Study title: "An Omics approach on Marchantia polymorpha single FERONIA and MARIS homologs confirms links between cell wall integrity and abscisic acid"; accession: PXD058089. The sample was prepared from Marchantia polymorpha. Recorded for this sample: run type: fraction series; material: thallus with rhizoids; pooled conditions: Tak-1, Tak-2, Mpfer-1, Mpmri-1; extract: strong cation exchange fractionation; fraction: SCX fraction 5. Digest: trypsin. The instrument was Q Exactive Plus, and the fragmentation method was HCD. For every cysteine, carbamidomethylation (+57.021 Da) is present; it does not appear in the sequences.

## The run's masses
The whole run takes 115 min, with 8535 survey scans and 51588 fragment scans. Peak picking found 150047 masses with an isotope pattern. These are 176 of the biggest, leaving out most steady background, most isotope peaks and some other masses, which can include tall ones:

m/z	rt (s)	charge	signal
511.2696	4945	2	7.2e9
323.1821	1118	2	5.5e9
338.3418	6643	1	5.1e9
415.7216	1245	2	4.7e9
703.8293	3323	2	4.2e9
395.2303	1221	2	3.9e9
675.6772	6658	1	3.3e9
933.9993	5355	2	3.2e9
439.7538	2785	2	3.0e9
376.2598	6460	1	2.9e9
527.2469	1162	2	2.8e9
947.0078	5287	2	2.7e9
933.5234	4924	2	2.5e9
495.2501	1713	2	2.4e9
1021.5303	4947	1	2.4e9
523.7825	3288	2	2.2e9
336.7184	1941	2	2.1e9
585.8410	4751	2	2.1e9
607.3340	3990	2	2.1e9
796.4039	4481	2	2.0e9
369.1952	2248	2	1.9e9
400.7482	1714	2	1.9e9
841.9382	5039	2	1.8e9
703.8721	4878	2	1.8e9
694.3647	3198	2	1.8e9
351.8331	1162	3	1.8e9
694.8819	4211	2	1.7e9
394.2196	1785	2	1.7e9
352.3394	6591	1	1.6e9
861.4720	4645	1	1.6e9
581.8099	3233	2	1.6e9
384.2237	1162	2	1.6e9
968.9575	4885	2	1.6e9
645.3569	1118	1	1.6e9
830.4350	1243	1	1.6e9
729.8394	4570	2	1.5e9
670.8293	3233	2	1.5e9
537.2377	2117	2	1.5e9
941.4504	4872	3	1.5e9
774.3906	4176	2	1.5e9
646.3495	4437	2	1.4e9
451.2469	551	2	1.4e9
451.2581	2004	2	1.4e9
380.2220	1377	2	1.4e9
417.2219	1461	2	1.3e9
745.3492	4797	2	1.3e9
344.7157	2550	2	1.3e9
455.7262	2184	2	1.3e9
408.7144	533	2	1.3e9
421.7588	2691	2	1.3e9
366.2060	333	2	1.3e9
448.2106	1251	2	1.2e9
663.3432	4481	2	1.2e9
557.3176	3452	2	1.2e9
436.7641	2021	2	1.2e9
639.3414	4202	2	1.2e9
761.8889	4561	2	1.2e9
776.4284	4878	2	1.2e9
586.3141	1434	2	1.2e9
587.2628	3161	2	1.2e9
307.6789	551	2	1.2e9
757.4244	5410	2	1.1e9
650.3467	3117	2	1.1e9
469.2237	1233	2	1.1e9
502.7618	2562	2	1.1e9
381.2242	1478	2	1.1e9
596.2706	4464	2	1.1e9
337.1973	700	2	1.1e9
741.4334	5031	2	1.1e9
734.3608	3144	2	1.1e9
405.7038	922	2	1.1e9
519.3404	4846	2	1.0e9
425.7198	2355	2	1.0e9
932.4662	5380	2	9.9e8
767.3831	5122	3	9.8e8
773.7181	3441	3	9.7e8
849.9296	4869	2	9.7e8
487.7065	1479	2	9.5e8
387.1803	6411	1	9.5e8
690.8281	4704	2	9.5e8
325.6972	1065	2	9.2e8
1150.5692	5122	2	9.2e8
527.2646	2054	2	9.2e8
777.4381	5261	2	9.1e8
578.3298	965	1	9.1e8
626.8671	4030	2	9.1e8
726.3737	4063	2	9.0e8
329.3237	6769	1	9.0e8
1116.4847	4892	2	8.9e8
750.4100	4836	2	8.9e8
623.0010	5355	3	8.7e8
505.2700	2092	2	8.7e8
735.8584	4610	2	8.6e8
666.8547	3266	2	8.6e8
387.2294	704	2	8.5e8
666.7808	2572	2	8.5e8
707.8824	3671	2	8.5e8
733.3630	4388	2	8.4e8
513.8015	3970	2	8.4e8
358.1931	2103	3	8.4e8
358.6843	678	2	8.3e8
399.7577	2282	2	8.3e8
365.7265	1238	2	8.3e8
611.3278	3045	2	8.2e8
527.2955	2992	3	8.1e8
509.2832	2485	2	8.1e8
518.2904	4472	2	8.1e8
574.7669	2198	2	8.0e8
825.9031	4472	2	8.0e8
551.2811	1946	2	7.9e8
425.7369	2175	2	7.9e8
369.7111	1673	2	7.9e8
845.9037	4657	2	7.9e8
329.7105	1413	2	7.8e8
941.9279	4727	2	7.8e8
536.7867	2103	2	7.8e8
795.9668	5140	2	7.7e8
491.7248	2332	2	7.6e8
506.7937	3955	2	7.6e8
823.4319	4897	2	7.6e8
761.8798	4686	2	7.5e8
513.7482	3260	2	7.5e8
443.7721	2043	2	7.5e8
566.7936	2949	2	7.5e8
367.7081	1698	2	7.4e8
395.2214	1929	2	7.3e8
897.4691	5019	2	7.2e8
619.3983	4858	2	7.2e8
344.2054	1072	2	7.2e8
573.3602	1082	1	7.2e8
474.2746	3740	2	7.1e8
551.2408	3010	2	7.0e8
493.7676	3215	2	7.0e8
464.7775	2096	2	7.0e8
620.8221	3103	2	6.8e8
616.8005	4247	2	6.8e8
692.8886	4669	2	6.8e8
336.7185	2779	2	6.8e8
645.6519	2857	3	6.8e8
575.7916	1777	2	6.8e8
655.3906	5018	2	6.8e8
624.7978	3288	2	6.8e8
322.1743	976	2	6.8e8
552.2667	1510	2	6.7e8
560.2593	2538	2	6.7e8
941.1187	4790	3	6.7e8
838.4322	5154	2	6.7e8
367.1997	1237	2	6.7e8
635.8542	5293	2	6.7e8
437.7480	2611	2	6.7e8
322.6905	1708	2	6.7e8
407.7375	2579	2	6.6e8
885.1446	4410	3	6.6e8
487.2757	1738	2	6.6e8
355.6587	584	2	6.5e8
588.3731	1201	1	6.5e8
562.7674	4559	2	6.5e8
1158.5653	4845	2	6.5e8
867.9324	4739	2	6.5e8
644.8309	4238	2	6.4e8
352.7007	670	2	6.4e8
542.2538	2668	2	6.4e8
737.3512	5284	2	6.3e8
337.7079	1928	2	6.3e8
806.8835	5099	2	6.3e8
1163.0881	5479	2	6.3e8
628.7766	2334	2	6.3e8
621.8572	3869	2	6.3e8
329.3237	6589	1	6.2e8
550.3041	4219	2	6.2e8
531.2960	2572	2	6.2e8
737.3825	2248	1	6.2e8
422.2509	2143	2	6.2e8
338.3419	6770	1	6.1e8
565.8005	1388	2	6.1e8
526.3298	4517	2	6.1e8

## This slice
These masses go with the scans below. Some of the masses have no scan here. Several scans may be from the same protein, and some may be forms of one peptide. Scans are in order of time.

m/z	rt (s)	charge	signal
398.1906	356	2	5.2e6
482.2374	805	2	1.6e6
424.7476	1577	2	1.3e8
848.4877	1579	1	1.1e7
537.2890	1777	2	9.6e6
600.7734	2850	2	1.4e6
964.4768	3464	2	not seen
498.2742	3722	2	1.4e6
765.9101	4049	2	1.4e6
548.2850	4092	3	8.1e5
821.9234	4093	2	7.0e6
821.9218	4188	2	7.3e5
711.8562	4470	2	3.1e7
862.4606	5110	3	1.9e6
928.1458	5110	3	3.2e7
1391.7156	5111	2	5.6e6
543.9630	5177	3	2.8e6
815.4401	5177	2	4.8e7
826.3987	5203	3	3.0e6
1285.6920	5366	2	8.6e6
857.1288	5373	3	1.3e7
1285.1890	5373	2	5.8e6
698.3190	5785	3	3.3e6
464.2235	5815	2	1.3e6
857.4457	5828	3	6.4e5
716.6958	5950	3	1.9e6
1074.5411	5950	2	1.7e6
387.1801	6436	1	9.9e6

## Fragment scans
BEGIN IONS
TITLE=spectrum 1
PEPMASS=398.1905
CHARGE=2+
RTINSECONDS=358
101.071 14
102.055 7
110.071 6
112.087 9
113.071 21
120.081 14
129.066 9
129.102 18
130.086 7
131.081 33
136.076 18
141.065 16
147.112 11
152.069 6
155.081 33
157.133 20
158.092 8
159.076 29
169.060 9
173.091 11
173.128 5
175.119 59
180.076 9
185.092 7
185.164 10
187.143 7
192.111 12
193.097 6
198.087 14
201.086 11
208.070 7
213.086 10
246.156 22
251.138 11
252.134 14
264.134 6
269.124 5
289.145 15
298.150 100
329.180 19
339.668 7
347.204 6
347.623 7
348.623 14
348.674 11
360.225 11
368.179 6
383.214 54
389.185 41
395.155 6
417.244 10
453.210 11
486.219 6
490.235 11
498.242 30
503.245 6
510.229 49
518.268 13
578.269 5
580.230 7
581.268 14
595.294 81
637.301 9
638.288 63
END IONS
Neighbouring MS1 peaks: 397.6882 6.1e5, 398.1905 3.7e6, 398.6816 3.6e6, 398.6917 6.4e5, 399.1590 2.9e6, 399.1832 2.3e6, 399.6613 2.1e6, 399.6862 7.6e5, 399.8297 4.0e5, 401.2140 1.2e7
Annotated peaks: 110.07 immonium H | 112.09 immonium R-NH3 | 158.09 y1-NH3 | 173.09 a2 | 175.12 y1 | 185.09 internal PD-CO | 201.09 b2 | 213.09 internal PD | 246.16 y2 | 289.15 y5-H2O++ | 298.15 y5++ | 339.67 y6-H2O++ | 348.67 y6++ | 383.21 y3 | 389.19 precursor-H2O++ | 395.16 b4-H2O | 498.24 y4 | 578.27 y5-NH3 | 595.29 y5
Best candidate: (+42.01)-GTPDHAR
Reliability: 99%
Further peaks fit a co-eluting peptide: GTGAGYDR, 2+, precursor 398.68. Ions: 159.08 b2 | 453.21 y3 | 510.23 y4 | 581.27 y5 | 638.29 y6

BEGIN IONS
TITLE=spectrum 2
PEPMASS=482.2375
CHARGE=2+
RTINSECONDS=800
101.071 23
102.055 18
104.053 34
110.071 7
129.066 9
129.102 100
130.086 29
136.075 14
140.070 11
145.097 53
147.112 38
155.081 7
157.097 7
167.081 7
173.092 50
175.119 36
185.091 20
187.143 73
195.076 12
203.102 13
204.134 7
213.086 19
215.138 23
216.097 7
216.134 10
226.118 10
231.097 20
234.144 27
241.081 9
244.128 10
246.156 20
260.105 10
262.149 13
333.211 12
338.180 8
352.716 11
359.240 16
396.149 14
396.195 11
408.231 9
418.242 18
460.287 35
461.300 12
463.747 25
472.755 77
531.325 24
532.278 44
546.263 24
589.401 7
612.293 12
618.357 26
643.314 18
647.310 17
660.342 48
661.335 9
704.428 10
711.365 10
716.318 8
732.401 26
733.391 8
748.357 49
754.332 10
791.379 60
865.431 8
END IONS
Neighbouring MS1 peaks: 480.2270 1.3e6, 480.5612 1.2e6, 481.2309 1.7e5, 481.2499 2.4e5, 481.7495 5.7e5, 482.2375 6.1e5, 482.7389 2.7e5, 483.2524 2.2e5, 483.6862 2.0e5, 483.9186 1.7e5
Annotated peaks: 101.07 immonium Q | 104.05 immonium M | 145.10 a2 | 155.08 b2-H2O | 173.09 b2 | 175.12 y1 | 226.12 internal GVS-H2O | 244.13 internal GVS | 262.15 y2 | 396.20 y7++ | 418.24 y4 | 532.28 y5 | 643.31 y6-NH3 | 660.34 y6 | 791.38 y7
Best candidate: TAMQNGVSR
Reliability: 99%

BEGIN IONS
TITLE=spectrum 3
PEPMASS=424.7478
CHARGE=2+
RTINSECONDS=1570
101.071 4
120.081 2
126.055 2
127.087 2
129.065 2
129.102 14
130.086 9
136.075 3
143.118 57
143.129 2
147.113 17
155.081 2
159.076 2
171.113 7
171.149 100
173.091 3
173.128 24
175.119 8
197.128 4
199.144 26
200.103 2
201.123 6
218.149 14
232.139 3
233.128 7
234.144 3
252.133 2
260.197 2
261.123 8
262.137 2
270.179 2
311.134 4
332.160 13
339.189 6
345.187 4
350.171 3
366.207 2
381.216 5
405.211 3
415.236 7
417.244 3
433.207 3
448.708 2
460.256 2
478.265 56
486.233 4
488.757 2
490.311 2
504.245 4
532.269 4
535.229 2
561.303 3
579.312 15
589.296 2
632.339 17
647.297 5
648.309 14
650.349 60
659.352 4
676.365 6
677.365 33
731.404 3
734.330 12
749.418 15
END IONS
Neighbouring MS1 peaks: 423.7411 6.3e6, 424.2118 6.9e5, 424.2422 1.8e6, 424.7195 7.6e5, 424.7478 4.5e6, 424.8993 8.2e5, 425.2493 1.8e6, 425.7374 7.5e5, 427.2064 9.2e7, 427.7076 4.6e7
Annotated peaks: 129.10 y1-H2O | 130.09 y1-NH3 | 136.08 immonium Y | 143.12 internal VA-CO | 147.11 y1 | 155.08 internal AT-H2O | 171.11 internal VA | 171.15 a2 | 173.09 internal AT | 199.14 b2 | 201.12 y2-NH3 | 218.15 y2 | 233.13 internal PY-CO | 261.12 internal PY | 270.18 b3 | 332.16 internal PYA | 366.21 y7-H2O++ | 381.22 y3 | 433.21 internal ATPY | 460.26 y4-H2O | 478.27 y4 | 561.30 y5-H2O | 579.31 y5 | 632.34 y6-H2O | 650.35 y6 | 731.40 y7-H2O | 749.42 y7
Best candidate: VVATPYAK
Reliability: 99%

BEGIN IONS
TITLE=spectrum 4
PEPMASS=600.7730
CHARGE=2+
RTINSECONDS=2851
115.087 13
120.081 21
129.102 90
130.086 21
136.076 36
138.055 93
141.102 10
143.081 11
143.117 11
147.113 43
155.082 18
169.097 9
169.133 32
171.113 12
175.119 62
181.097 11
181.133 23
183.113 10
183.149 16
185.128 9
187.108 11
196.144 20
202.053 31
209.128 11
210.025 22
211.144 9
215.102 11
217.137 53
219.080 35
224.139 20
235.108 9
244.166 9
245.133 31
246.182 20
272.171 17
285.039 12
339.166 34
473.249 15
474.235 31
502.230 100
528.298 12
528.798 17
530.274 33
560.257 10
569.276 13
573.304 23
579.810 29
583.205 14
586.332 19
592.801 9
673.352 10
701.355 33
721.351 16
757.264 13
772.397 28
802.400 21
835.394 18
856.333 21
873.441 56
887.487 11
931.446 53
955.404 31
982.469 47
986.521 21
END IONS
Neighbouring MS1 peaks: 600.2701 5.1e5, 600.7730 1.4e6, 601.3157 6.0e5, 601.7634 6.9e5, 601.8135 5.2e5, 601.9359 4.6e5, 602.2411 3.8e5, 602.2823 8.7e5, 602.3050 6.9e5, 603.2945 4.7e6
Annotated peaks: 120.08 immonium F | 129.10 y1-H2O | 130.09 y1-NH3 | 147.11 y1 | 155.08 b2-CH4SO | 219.08 b2 | 246.18 y2 | 721.35 y6 | 835.39 y7 | 982.47 y8
Best candidate: AM(+15.99)FNTCVDVK
Reliability: 90%

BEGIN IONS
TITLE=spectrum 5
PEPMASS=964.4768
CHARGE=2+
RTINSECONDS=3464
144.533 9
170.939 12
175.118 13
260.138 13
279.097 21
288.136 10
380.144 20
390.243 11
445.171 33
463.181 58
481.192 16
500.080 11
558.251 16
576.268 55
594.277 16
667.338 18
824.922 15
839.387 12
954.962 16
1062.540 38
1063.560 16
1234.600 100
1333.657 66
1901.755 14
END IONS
Annotated peaks: no ion series assigned
Best candidate: no reliable match

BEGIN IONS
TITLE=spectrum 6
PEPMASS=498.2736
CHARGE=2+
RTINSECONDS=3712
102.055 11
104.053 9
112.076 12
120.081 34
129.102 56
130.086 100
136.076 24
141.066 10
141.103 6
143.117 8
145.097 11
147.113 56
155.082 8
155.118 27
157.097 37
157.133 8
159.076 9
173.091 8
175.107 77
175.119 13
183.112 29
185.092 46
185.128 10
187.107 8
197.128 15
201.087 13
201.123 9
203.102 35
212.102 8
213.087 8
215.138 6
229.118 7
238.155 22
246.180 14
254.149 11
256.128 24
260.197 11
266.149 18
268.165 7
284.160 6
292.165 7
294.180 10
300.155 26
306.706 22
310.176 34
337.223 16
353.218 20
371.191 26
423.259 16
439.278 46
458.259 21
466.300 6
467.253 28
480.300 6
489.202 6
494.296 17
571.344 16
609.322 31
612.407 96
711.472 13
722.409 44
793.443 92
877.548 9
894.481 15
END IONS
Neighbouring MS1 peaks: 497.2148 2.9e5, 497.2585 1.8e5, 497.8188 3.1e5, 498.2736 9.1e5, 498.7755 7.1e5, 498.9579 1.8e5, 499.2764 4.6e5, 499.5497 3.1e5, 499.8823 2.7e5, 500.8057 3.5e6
Annotated peaks: 129.10 y1-H2O | 130.09 y1-NH3 | 136.08 immonium Y | 145.10 internal TA-CO | 147.11 y1 | 155.08 internal TA-H2O | 157.13 internal AL-CO | 173.09 internal TA | 175.11 a2 | 185.09 b2-H2O | 185.13 internal AL | 201.12 internal LD-CO | 203.10 b2 | 229.12 internal LD | 256.13 b3-H2O | 292.17 y2-H2O | 300.16 internal ALD | 310.18 y2 | 371.19 internal ALDA | 423.26 y3 | 494.30 y4 | 609.32 y5 | 722.41 y6 | 793.44 y7
Best candidate: TTALDALYK
Reliability: 99%

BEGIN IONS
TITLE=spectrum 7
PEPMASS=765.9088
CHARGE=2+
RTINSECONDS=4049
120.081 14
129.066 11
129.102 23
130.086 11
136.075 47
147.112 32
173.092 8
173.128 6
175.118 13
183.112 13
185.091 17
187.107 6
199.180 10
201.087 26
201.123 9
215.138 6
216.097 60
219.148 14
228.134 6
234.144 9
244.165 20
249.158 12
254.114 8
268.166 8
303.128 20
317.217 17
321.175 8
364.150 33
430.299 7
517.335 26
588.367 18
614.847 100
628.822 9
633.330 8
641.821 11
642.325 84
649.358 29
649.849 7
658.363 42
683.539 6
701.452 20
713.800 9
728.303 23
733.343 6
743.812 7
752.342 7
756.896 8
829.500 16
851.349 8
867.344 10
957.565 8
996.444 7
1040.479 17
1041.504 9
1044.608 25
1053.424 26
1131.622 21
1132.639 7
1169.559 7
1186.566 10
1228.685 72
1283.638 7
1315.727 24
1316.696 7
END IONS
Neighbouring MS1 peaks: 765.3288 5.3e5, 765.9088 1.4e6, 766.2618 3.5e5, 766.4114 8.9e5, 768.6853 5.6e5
Annotated peaks: 129.10 y1-H2O | 130.09 y1-NH3 | 147.11 y1 | 173.13 internal SL-CO | 183.11 internal SL-H2O | 185.09 internal SP | 201.12 internal SL | 216.10 b2 | 303.13 b3 | 317.22 y3 | 430.30 y4 | 517.34 y5 | 588.37 y6 | 614.85 y12++ | 649.36 y13-H2O++ | 649.85 y13-NH3++ | 658.36 y13++ | 701.45 y7 | 756.90 precursor-H2O++ | 829.50 y8 | 957.57 y9 | 1044.61 y10 | 1131.62 y11 | 1228.69 y12 | 1315.73 y13
Best candidate: TNSPSSQQLASLGLK
Reliability: 99%

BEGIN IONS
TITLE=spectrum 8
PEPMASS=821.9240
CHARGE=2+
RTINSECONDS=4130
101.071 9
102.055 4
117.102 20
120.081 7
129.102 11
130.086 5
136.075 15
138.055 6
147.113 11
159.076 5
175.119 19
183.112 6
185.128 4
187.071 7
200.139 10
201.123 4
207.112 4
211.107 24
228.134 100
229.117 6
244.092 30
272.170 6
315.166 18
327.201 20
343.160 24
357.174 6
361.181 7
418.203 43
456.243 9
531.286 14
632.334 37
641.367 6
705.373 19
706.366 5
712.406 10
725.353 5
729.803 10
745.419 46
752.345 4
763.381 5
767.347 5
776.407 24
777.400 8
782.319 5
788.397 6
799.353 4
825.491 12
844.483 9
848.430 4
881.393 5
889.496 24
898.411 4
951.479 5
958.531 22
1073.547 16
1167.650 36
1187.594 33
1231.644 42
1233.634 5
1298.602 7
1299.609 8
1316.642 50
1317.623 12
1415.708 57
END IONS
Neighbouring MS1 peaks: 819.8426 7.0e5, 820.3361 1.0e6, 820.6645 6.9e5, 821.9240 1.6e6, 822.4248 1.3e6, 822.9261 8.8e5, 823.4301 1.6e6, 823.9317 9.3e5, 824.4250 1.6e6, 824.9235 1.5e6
Annotated peaks: 101.07 immonium Q | 102.06 immonium E | 159.08 internal GE-CO | 175.12 y1 | 187.07 internal GE | 200.14 a2 | 201.12 internal VE-CO | 211.11 b2-NH3 | 228.13 b2 | 229.12 internal VE | 244.09 internal EN | 327.20 b3 | 343.16 internal VEN | 357.17 internal QVE | 361.18 y3 | 418.20 y4 | 456.24 b4 | 531.29 y5 | 632.33 y6 | 745.42 y7 | 763.38 y14-H2O++ | 782.32 b7-NH3 | 799.35 b7 | 844.48 y8 | 881.39 b8-NH3 | 898.41 b8 | 958.53 y9 | 1073.55 y10 | 1187.59 y11 | 1299.61 y12-NH3 | 1316.64 y12 | 1415.71 y13
Best candidate: VQVENDNVLTIGGER
Reliability: 99%

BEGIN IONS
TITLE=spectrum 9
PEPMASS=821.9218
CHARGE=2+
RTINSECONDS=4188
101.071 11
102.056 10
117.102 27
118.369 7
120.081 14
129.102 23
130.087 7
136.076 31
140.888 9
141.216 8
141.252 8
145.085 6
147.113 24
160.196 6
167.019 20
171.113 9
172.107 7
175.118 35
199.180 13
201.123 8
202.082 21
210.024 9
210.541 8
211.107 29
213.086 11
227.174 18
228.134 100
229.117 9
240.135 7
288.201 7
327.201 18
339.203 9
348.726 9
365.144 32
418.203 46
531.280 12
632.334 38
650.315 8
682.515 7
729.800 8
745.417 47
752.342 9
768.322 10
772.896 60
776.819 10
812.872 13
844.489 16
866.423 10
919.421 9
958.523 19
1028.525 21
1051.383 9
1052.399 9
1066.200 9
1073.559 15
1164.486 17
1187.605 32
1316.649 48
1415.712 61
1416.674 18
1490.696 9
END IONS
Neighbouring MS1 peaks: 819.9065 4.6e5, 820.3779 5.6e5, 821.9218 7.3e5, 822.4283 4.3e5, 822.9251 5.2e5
The same precursor as scan 8. The peaks in common include that scan's y6, y7, y8, y9, y10, y11, y12 and y13.
Annotated peaks: 101.07 immonium Q | 102.06 immonium E | 171.11 internal IG | 175.12 y1 | 201.12 internal VE-CO | 211.11 b2-NH3 | 228.13 b2 | 229.12 internal VE | 327.20 b3 | 418.20 y4 | 531.28 y5 | 632.33 y6 | 650.32 y12-NH3++ | 745.42 y7 | 844.49 y8 | 958.52 y9 | 1073.56 y10 | 1187.61 y11 | 1316.65 y12 | 1415.71 y13
Best candidate: VQVENDNVLTIGGER
Reliability: 99%

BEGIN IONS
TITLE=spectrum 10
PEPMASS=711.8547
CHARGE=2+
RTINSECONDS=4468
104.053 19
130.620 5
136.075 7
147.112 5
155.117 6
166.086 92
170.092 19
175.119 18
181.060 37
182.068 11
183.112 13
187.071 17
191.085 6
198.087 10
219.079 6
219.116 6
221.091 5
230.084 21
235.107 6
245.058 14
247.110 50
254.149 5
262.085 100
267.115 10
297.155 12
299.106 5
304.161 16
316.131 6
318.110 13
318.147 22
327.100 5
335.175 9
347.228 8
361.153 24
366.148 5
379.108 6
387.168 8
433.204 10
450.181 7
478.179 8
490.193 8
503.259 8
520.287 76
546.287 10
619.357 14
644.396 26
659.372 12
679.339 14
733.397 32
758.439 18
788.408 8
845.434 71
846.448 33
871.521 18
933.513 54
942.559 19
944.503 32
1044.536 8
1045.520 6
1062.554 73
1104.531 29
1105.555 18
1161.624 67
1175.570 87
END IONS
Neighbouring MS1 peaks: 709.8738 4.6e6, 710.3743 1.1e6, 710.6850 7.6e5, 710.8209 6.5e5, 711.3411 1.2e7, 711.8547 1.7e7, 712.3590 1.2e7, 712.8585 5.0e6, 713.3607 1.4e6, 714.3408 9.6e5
Annotated peaks: 104.05 immonium M | 175.12 y1 | 198.09 b2-CH4SO | 245.06 b2-NH3 | 262.09 b2 | 297.16 b3-CH4SO | 361.15 b3 | 490.19 b4 | 503.26 y4-NH3 | 520.29 y4 | 619.36 y5 | 733.40 y6 | 933.51 y8 | 1044.54 y9-H2O | 1045.52 y9-NH3 | 1062.55 y9 | 1161.62 y10
Best candidate: NM(+15.99)VESLNVPTFR
Reliability: 99%
Further peaks fit a co-eluting peptide: VM(+15.99)ACVGELLEER, 2+, precursor 711.34. Ions: 247.11 b2 | 304.16 y2 | 318.15 b3 | 433.20 y3 | 478.18 b4 | 546.29 y4 | 659.37 y5 | 788.41 y6 | 845.43 y7 | 944.50 y8 | 1104.53 y9 | 1175.57 y10

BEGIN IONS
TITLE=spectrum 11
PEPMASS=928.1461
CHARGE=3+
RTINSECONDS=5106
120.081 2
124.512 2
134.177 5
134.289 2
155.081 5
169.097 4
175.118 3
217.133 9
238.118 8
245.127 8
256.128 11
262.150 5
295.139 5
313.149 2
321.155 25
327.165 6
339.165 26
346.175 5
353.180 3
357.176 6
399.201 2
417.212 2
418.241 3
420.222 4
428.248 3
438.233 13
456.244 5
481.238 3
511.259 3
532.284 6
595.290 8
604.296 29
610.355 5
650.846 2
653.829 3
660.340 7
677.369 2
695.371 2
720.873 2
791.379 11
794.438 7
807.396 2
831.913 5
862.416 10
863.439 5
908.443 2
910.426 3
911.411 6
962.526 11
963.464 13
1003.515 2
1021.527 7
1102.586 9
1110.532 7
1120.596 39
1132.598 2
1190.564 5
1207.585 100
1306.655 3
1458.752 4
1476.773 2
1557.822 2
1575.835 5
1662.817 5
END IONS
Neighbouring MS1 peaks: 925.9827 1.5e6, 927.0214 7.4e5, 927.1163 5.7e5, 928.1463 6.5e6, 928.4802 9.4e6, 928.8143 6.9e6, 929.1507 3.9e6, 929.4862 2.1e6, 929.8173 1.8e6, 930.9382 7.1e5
Compared with scan 2, the neutral mass is about 1818.96 Da heavier. Recurring here: scan 2's y1, y2, y4, y5, y6 and y7.
Annotated peaks: 120.08 immonium F | 155.08 internal PG | 169.10 internal AP | 175.12 y1 | 217.13 internal PF-CO | 238.12 b3-H2O | 245.13 internal PF | 256.13 b3 | 262.15 y2 | 327.17 b4 | 346.18 internal PFT | 353.18 internal PAPS | 357.18 internal PGTT | 417.21 internal PFTA | 418.24 y4 | 456.24 internal PGTTV | 481.24 internal PSPAQ | 532.28 y5 | 595.29 y11-H2O++ | 604.30 y11++ | 610.36 internal PAQTIV | 653.83 y12++ | 660.34 y6 | 791.38 y7 | 807.40 b9 | 831.91 y16++ | 862.42 y8 | 908.44 b10 | 963.46 y9 | 1003.52 b11-H2O | 1021.53 b11 | 1102.59 b12-H2O | 1110.53 y10 | 1120.60 b12 | 1190.56 y11-NH3 | 1207.59 y11 | 1306.66 y12 | 1458.75 b16-H2O | 1476.77 b16 | 1557.82 b17-H2O | 1575.84 b17 | 1662.82 y16
Best candidate: SAPAPSPAQTIVPGTTVPFTAMQNGVSR
Reliability: 99%

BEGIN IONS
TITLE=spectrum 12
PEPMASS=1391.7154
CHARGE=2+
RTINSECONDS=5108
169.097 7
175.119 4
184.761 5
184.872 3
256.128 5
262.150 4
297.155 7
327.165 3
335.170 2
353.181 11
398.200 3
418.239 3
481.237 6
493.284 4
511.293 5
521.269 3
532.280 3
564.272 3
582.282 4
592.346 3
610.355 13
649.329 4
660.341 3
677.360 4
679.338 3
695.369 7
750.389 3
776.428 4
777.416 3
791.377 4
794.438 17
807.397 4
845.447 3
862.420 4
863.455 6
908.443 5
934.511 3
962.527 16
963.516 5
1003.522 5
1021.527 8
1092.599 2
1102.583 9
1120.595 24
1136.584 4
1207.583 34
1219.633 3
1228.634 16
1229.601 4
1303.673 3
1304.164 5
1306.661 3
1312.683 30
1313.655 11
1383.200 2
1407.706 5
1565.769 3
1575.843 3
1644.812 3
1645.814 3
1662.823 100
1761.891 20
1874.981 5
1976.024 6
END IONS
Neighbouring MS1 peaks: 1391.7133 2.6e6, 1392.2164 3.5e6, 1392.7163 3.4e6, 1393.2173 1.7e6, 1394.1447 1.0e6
Same neutral mass as scan 11, in a different charge state and at about the same time. Shared peaks include scan 11's y4, y5, y6, y7, y8, y11, y12 and y16.
Annotated peaks: 169.10 internal AP | 175.12 y1 | 256.13 b3 | 262.15 y2 | 297.16 internal PAQ | 327.17 b4 | 353.18 internal PAPS | 398.20 internal PAQT | 418.24 y4 | 481.24 internal PSPAQ | 521.27 internal PAPSPA | 532.28 y5 | 582.28 internal PSPAQT | 610.36 internal PAQTIV | 660.34 y6 | 679.34 b8 | 791.38 y7 | 807.40 b9 | 862.42 y8 | 908.44 b10 | 1003.52 b11-H2O | 1021.53 b11 | 1092.60 a12 | 1102.58 b12-H2O | 1120.60 b12 | 1136.58 y22++ | 1207.58 y11 | 1219.63 y24-H2O++ | 1228.63 y24++ | 1303.67 y26-H2O++ | 1304.16 y26-NH3++ | 1306.66 y12 | 1312.68 y26++ | 1383.20 precursor-NH3++ | 1407.71 y13 | 1565.77 y15 | 1575.84 b17 | 1644.81 y16-H2O | 1645.81 y16-H2O 13C | 1662.82 y16 | 1761.89 y17 | 1874.98 y18 | 1976.02 y19
Best candidate: SAPAPSPAQTIVPGTTVPFTAMQNGVSR
Reliability: 99%

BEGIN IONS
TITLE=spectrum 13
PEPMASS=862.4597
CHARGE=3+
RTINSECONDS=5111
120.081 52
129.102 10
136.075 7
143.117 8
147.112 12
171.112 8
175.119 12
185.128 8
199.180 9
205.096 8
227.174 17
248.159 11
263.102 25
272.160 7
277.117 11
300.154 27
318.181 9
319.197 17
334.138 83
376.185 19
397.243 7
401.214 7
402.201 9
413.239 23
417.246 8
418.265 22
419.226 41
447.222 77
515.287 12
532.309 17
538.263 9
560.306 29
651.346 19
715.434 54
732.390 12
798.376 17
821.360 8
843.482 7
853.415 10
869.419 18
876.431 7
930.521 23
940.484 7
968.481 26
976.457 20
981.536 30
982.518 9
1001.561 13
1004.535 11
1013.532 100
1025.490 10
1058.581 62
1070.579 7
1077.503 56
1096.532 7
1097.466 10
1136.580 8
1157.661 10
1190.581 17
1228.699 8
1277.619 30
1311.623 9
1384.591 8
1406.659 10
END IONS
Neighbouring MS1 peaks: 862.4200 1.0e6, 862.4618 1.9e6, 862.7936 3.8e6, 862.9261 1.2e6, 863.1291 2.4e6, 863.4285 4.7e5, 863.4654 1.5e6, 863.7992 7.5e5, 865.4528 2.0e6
Annotated peaks: 120.08 immonium F | 129.10 y1-H2O | 143.12 internal AV-CO | 147.11 y1 | 171.11 internal AV | 185.13 internal AI | 199.18 internal IL-CO | 227.17 internal IL | 248.16 y2 | 263.10 b2 | 272.16 internal VAT | 300.15 internal DAI | 319.20 y3 | 334.14 b3 | 397.24 internal PTVV | 413.24 y8-H2O++ | 418.27 y4 | 419.23 a4 | 447.22 b4 | 532.31 a5 | 538.26 internal PPNTGA | 560.31 b5 | 715.43 y7 | 930.52 y9 | 981.54 y21-CH4SO++ | 1001.56 y10 | 1004.54 y21-H2O++ | 1013.53 y21++ | 1058.58 y11
Best candidate: FDAILPPNTGAIM(+15.99)AVGASQPTVVATK
Reliability: 99%

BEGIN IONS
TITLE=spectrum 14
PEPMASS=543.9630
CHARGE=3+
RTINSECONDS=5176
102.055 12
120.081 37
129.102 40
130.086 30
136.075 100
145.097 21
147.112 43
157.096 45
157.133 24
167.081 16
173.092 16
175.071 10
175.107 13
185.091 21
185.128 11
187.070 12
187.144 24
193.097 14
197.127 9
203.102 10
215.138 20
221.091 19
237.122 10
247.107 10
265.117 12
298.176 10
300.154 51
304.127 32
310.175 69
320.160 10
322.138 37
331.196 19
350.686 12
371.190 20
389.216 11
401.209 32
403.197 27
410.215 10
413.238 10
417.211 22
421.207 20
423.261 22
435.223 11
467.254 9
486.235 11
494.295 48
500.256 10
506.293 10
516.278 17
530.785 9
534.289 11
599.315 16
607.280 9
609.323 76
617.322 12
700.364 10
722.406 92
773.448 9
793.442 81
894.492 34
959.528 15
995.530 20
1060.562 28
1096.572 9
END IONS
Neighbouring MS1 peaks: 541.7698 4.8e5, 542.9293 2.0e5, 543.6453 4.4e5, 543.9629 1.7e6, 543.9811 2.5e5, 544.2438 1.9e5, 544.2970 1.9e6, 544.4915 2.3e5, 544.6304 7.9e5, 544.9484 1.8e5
Compared with scan 6, this peptide measures about 634.33 Da heavier. Shared peaks include scan 6's y1, y2, y3, y4, y5, y6 and y7.
Annotated peaks: 129.10 a2 | 130.09 y1-NH3 | 136.08 immonium Y | 145.10 internal TA-CO | 147.11 y1 | 157.10 b2 | 157.13 internal AL-CO | 173.09 internal TA | 175.11 internal TT-CO | 185.09 internal TT-H2O | 185.13 internal AL | 187.07 internal DA | 187.14 internal TI-CO | 193.10 internal GY-CO | 197.13 internal TI-H2O | 203.10 internal TT | 215.14 internal TI | 221.09 internal GY | 237.12 internal YT-CO | 247.11 internal YT-H2O | 265.12 internal YT | 300.15 internal ALD | 304.13 internal GYT-H2O | 310.18 y2 | 320.16 b3 | 322.14 internal GYT | 371.19 internal ALDA | 403.20 b4-H2O | 413.24 internal LDAL | 421.21 b4 | 423.26 y3 | 435.22 internal GYTI | 494.30 y4 | 506.29 a5 | 516.28 b5-H2O | 534.29 b5 | 609.32 y5 | 617.32 b6-H2O | 722.41 y6 | 793.44 y7 | 894.49 y8 | 995.53 y9
Best candidate: VGYTITTTALDALYK
Reliability: 99%

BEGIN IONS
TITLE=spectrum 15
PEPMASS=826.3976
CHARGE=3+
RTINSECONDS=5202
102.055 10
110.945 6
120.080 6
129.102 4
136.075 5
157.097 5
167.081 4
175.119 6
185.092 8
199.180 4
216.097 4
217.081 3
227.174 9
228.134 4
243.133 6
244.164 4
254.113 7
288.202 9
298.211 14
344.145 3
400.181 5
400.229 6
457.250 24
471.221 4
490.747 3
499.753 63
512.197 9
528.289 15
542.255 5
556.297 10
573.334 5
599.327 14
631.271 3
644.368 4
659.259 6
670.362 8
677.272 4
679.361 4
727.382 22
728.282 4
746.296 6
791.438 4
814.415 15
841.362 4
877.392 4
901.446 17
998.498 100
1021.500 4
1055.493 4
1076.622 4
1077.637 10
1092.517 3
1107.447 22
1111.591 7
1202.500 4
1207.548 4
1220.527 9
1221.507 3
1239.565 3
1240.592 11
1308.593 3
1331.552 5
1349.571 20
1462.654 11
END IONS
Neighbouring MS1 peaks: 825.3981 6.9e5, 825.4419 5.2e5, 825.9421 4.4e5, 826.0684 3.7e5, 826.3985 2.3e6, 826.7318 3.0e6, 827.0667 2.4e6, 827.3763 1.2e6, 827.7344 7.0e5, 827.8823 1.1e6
Annotated peaks: 120.08 immonium F | 175.12 y1 | 216.10 b2 | 288.20 y2 | 573.33 y5 | 644.37 y6 | 791.44 y7 | 1021.50 y9 | 1055.49 b10 | 1092.52 y10 | 1207.55 y11 | 1308.59 y12
Best candidate: TNGDVDKDPLITDADDFAGIDIR selected as M+1
Reliability: 80%
Next best: TN(+0.98)GDVDKDPLITDADDFAGIDIR (confidence 10%)

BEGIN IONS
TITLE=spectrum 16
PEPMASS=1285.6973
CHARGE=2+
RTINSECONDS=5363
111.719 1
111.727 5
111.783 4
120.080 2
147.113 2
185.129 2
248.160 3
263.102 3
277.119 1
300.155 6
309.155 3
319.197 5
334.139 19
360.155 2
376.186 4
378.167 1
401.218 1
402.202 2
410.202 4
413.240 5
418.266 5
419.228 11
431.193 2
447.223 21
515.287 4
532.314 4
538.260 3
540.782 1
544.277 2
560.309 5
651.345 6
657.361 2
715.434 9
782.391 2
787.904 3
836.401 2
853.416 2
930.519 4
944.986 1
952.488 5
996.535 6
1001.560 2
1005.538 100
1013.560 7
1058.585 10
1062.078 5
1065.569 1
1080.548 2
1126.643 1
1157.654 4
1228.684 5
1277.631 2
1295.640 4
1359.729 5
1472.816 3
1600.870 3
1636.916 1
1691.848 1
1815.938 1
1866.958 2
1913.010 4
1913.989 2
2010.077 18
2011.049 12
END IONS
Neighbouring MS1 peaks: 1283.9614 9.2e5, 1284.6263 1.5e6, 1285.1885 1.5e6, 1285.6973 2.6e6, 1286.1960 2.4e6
Annotated peaks: 120.08 immonium F | 147.11 y1 | 185.13 internal AI | 248.16 y2 | 263.10 b2 | 300.16 internal DAI | 309.16 internal PPN | 319.20 y3 | 334.14 b3 | 410.20 internal PPNT | 413.24 internal DAIL | 418.27 y4 | 419.23 a4 | 447.22 b4 | 532.31 a5 | 538.26 internal PPNTGA | 560.31 b5 | 657.36 b6 | 715.43 y7 | 930.52 y9 | 996.54 y21-H2O++ | 1001.56 y10 | 1005.54 y21++ | 1058.59 y11 | 1062.08 y22++ | 1157.65 y12 | 1228.68 y13 | 1359.73 y14 | 1472.82 y15 | 1600.87 y17 | 1913.01 y20 | 2010.08 y21
Best candidate: FDAILPPNTGAIMAVGASQPTVVATK selected as M+1
Reliability: 90%

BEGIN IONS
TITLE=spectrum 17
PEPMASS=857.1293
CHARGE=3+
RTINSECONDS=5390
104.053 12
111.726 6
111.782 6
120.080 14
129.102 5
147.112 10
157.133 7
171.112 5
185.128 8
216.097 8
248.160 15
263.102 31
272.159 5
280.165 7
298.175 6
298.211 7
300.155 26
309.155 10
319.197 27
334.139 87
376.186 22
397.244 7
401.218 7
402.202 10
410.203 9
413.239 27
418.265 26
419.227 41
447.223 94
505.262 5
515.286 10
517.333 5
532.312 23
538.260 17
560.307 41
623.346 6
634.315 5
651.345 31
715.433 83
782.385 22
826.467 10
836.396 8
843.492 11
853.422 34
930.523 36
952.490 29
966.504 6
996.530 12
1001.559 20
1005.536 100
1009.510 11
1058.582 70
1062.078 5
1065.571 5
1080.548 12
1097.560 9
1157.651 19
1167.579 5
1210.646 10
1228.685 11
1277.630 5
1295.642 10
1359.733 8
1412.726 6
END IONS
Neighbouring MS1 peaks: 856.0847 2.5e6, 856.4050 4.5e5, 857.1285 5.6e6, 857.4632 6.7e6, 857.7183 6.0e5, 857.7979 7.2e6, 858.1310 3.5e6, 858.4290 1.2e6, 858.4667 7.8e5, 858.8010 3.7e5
Relative to scan 13, this peptide measures about 15.99 Da lighter. Shared peaks include scan 13's y1, y2, y3, y4, y7, y9, y10 and y11. Shifted by that mass, divided by the ion's charge: scan 13's y21++ to 1005.54.
Annotated peaks: 104.05 immonium M | 120.08 immonium F | 129.10 y1-H2O | 147.11 y1 | 157.13 internal AI-CO | 171.11 internal AV | 185.13 internal AI | 216.10 internal NT | 248.16 y2 | 263.10 b2 | 272.16 internal VAT | 280.17 internal PTV-H2O | 298.18 internal PTV | 298.21 internal AIL | 300.16 internal DAI | 309.16 internal PPN | 319.20 y3 | 334.14 b3 | 397.24 internal PTVV | 410.20 internal PPNT | 413.24 y8-H2O++ | 418.27 y4 | 419.23 a4 | 447.22 b4 | 517.33 y5 | 532.31 a5 | 538.26 internal PPNTGA | 560.31 b5 | 715.43 y7 | 826.47 y8-NH3 | 843.49 y8 | 930.52 y9 | 996.53 y21-H2O++ | 1001.56 y10 | 1005.54 y21++ | 1058.58 y11 | 1062.08 y22++ | 1097.56 b11 | 1157.65 y12 | 1210.65 b12 | 1228.69 y13 | 1359.73 y14 | 1412.73 b14
Best candidate: FDAILPPNTGAIMAVGASQPTVVATK
Reliability: 99%

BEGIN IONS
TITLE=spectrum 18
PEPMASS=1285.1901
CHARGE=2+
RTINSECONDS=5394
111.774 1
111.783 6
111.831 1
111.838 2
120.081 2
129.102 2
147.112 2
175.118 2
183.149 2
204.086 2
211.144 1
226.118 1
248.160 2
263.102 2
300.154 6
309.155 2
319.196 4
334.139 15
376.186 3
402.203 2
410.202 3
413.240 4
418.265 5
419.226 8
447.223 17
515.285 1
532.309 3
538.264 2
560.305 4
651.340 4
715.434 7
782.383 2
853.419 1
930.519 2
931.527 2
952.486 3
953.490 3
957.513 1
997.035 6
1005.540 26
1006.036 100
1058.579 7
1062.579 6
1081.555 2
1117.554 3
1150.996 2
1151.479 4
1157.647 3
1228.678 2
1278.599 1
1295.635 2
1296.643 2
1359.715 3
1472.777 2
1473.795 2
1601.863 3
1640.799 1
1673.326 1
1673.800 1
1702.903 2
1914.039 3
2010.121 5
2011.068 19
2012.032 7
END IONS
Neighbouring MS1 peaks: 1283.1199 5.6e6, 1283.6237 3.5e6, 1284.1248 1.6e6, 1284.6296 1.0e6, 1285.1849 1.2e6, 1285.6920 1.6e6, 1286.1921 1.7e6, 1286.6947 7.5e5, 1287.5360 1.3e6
Same neutral mass as scan 17, at another charge and at about the same time. Shared peaks include scan 17's y4, y7, y9, y11, y12, y13, y14 and y21++.
Annotated peaks: 120.08 immonium F | 129.10 y1-H2O | 147.11 y1 | 248.16 y2 | 263.10 b2 | 300.15 internal DAI | 309.16 internal PPN | 319.20 y3 | 334.14 b3 | 410.20 internal PPNT | 413.24 internal DAIL | 418.27 y4 | 419.23 a4 | 447.22 b4 | 532.31 a5 | 538.26 internal PPNTGA | 560.31 b5 | 715.43 y7 | 930.52 y9 | 1005.54 y21++ | 1058.58 y11 | 1157.65 y12 | 1228.68 y13 | 1359.72 y14
Best candidate: FDAILPPNTGAIMAVGASQPTVVATK
Reliability: 99%

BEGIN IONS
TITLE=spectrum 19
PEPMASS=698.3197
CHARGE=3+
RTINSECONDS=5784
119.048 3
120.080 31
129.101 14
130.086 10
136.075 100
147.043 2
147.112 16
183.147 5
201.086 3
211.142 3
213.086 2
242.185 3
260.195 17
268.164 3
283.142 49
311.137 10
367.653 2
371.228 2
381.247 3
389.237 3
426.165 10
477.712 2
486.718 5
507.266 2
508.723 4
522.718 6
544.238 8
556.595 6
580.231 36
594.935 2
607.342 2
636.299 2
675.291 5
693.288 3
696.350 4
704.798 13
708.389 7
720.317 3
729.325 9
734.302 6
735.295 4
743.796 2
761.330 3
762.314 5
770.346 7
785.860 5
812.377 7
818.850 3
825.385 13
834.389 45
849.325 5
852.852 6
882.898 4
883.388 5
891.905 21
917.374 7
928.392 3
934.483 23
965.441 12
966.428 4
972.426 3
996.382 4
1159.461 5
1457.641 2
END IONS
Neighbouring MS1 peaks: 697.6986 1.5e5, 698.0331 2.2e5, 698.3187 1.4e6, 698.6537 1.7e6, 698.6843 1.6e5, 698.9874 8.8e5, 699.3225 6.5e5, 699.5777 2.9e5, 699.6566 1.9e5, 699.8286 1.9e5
Annotated peaks: no ion series assigned
Best candidate: no reliable match

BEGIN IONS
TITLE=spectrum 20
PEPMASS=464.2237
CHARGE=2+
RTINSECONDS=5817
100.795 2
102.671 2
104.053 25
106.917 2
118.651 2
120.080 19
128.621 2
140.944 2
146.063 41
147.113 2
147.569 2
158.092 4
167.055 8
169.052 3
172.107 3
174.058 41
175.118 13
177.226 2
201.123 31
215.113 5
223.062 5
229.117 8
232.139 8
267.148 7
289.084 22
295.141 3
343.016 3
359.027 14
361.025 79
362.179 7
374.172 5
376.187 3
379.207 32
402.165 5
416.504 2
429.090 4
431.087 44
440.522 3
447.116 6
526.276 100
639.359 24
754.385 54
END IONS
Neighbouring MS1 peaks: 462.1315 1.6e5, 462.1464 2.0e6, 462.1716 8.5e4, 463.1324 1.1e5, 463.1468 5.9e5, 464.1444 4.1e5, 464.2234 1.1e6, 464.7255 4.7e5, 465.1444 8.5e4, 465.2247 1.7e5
Annotated peaks: 104.05 immonium M | 120.08 immonium F | 146.06 a1 | 158.09 y1-NH3 | 174.06 b1 | 175.12 y1 | 201.12 internal DI-CO | 215.11 y2-NH3 | 229.12 internal DI | 232.14 y2 | 267.15 internal FF-CO | 289.08 b2 | 295.14 internal FF | 362.18 y3-NH3 | 374.17 a3 | 376.19 internal DIF | 379.21 y3 | 402.17 b3 | 526.28 y4 | 639.36 y5 | 754.39 y6
Best candidate: (+42.01)-MDIFFGR
Reliability: 99%

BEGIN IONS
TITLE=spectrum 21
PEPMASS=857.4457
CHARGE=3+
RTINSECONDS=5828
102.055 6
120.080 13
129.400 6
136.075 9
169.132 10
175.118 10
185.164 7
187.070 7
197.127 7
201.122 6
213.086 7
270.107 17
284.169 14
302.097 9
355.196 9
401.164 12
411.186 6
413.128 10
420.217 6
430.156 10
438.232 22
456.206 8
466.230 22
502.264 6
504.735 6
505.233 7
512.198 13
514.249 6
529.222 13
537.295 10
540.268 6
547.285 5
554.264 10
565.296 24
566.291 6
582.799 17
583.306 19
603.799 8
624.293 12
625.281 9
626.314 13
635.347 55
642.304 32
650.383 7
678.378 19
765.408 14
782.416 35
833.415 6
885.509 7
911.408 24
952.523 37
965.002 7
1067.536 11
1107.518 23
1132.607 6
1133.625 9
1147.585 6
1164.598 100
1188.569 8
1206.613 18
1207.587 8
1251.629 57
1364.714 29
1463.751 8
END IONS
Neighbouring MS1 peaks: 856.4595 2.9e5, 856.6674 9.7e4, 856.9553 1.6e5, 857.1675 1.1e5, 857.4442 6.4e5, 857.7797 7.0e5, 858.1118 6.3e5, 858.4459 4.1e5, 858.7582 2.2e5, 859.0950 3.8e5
Annotated peaks: 102.06 immonium E | 120.08 immonium F | 136.08 immonium Y | 169.13 internal PV-CO | 175.12 y1 | 187.07 internal GE | 197.13 internal PV | 201.12 internal IS | 213.09 internal PD | 270.11 internal PDG | 302.10 internal DGE | 401.16 internal DGEV | 413.13 b4-NH3 | 430.16 b4 | 466.23 internal PDGPV | 512.20 b5-NH3 | 529.22 b5 | 565.30 internal PDGPVV | 582.80 y10++ | 583.31 y10++ 13C | 624.29 b6-H2O | 625.28 b6-NH3 | 626.31 y11++ | 635.35 y5 | 642.30 b6 | 782.42 y6 | 911.41 b9 | 952.52 y8 | 965.00 y18++ | 1067.54 y9 | 1107.52 b11 | 1147.59 y10-NH3 | 1164.60 y10 | 1188.57 b12-H2O | 1251.63 y11 | 1364.71 y12
Best candidate: QDGEVLPDGPVVISPDGLFPSLYR
Reliability: 99%

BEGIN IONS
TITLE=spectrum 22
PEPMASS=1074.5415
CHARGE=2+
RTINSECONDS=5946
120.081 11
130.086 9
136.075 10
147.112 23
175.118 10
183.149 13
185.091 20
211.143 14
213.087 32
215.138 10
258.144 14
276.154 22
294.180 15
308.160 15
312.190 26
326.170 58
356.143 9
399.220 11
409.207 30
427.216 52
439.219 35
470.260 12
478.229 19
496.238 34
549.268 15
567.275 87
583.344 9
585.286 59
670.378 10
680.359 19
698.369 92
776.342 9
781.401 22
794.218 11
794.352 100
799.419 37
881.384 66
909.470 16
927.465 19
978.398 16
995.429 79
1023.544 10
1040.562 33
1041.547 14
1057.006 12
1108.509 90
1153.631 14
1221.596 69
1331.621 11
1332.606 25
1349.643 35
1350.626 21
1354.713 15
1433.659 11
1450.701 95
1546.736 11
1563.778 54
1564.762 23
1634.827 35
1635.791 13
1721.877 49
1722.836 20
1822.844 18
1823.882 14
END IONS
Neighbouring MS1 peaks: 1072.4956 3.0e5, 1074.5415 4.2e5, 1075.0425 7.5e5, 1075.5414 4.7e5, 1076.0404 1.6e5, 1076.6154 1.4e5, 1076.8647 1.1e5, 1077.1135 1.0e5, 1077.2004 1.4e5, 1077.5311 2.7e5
Annotated peaks: 130.09 y1-NH3 | 136.08 immonium Y | 147.11 y1 | 183.15 internal PL-CO | 185.09 a2 | 211.14 internal PL | 213.09 b2 | 215.14 internal LT | 258.14 y2-H2O | 276.15 y2 | 294.18 internal PLT-H2O | 308.16 b3-H2O | 312.19 internal PLT | 326.17 b3 | 356.14 internal PEE | 399.22 a4 | 409.21 b4-H2O | 427.22 b4 | 439.22 y3 | 470.26 internal PLTSA | 496.24 b5-H2O | 567.28 b6-H2O | 583.34 internal PLTSAL | 585.29 b6 | 670.38 a7 | 680.36 b7-H2O | 698.37 b7 | 776.34 y6-H2O | 781.40 b8-H2O | 794.35 y6 | 799.42 b8 | 881.38 y7 | 909.47 b9-H2O | 927.47 b9 | 978.40 y8-NH3 | 995.43 y8 | 1023.54 b10-NH3 | 1040.56 b10 | 1108.51 y9 | 1153.63 b11 | 1221.60 y10 | 1349.64 y11 | 1354.71 b13 | 1433.66 y12-NH3 | 1450.70 y12 | 1563.78 y13 | 1634.83 y14
Best candidate: DPLTSALTQLLNSPEEYEK
Reliability: 99%

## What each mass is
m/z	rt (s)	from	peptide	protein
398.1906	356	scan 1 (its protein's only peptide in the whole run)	(+42.01)-GTPDHAR	Uncharacterized protein (A0A176W9X5) (rests on one peptide)
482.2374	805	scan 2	TAMQNGVSR	Dihydrolipoamide acetyltransferase component of pyruvate dehydrogenase complex (A0A176WGC8)
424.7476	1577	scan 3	VVATPYAK	Dihydrolipoamide acetyltransferase component of pyruvate dehydrogenase complex (A0A176WGC8)
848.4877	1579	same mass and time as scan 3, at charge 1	VVATPYAK	Dihydrolipoamide acetyltransferase component of pyruvate dehydrogenase complex (A0A176WGC8)
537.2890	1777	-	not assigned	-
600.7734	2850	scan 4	AM(+15.99)FNTCVDVK	SHSP domain-containing protein (A0A176WFV3)
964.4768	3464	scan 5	not assigned	-
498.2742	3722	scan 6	TTALDALYK	Dihydrolipoamide acetyltransferase component of pyruvate dehydrogenase complex (A0A176WGC8)
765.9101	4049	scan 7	TNSPSSQQLASLGLK	LNS2/PITP domain-containing protein (A0A176VPL7)
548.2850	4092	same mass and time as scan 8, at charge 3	VQVENDNVLTIGGER	SHSP domain-containing protein (A0A176WFV3)
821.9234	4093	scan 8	VQVENDNVLTIGGER	SHSP domain-containing protein (A0A176WFV3)
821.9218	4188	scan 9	VQVENDNVLTIGGER	SHSP domain-containing protein (A0A176WFV3)
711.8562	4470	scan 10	NM(+15.99)VESLNVPTFR	Dihydrolipoamide acetyltransferase component of pyruvate dehydrogenase complex (A0A176WGC8)
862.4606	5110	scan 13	FDAILPPNTGAIM(+15.99)AVGASQPTVVATK	Dihydrolipoamide acetyltransferase component of pyruvate dehydrogenase complex (A0A176WGC8)
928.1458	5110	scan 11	SAPAPSPAQTIVPGTTVPFTAMQNGVSR	Dihydrolipoamide acetyltransferase component of pyruvate dehydrogenase complex (A0A176WGC8)
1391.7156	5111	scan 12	SAPAPSPAQTIVPGTTVPFTAMQNGVSR	Dihydrolipoamide acetyltransferase component of pyruvate dehydrogenase complex (A0A176WGC8)
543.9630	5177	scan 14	VGYTITTTALDALYK	Dihydrolipoamide acetyltransferase component of pyruvate dehydrogenase complex (A0A176WGC8)
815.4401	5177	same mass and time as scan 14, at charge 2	VGYTITTTALDALYK	Dihydrolipoamide acetyltransferase component of pyruvate dehydrogenase complex (A0A176WGC8)
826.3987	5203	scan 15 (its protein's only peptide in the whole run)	TNGDVDKDPLITDADDFAGIDIR selected as M+1 (uncertain)	Small RNA 2'-O-methyltransferase (A0A176VDP7) (rests on one peptide)
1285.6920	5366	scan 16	FDAILPPNTGAIMAVGASQPTVVATK selected as M+1	Dihydrolipoamide acetyltransferase component of pyruvate dehydrogenase complex (A0A176WGC8)
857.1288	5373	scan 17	FDAILPPNTGAIMAVGASQPTVVATK	Dihydrolipoamide acetyltransferase component of pyruvate dehydrogenase complex (A0A176WGC8)
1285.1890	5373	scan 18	FDAILPPNTGAIMAVGASQPTVVATK	Dihydrolipoamide acetyltransferase component of pyruvate dehydrogenase complex (A0A176WGC8)
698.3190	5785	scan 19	not assigned	-
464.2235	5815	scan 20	(+42.01)-MDIFFGR	SHSP domain-containing protein (A0A176WFV3)
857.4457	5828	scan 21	QDGEVLPDGPVVISPDGLFPSLYR	LNS2/PITP domain-containing protein (A0A176VPL7)
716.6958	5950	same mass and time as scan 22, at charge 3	DPLTSALTQLLNSPEEYEK	SHSP domain-containing protein (A0A176WFV3)
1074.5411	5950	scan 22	DPLTSALTQLLNSPEEYEK	SHSP domain-containing protein (A0A176WFV3)
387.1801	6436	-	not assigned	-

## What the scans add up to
- Scans 2, 3, 6, 10, 11, 12, 13, 14, 16, 17 and 18: 7 peptides of Dihydrolipoamide acetyltransferase component of pyruvate dehydrogenase complex (AXG93_2190s1000, A0A176WGC8). These scans cover residues 214-221, 280-334 and 444-469 of its 514 residues.
- Scans 4, 8, 9, 20 and 22: 4 peptides of SHSP domain-containing protein (AXG93_2912s1170, A0A176WFV3). These scans cover residues 34-59, 74-83 and 105-119 of its 187 residues.
- Scans 7 and 21: 2 peptides of LNS2/PITP domain-containing protein (AXG93_4139s1030, A0A176VPL7). These scans cover residues 683-697 and 798-821 of its 1371 residues.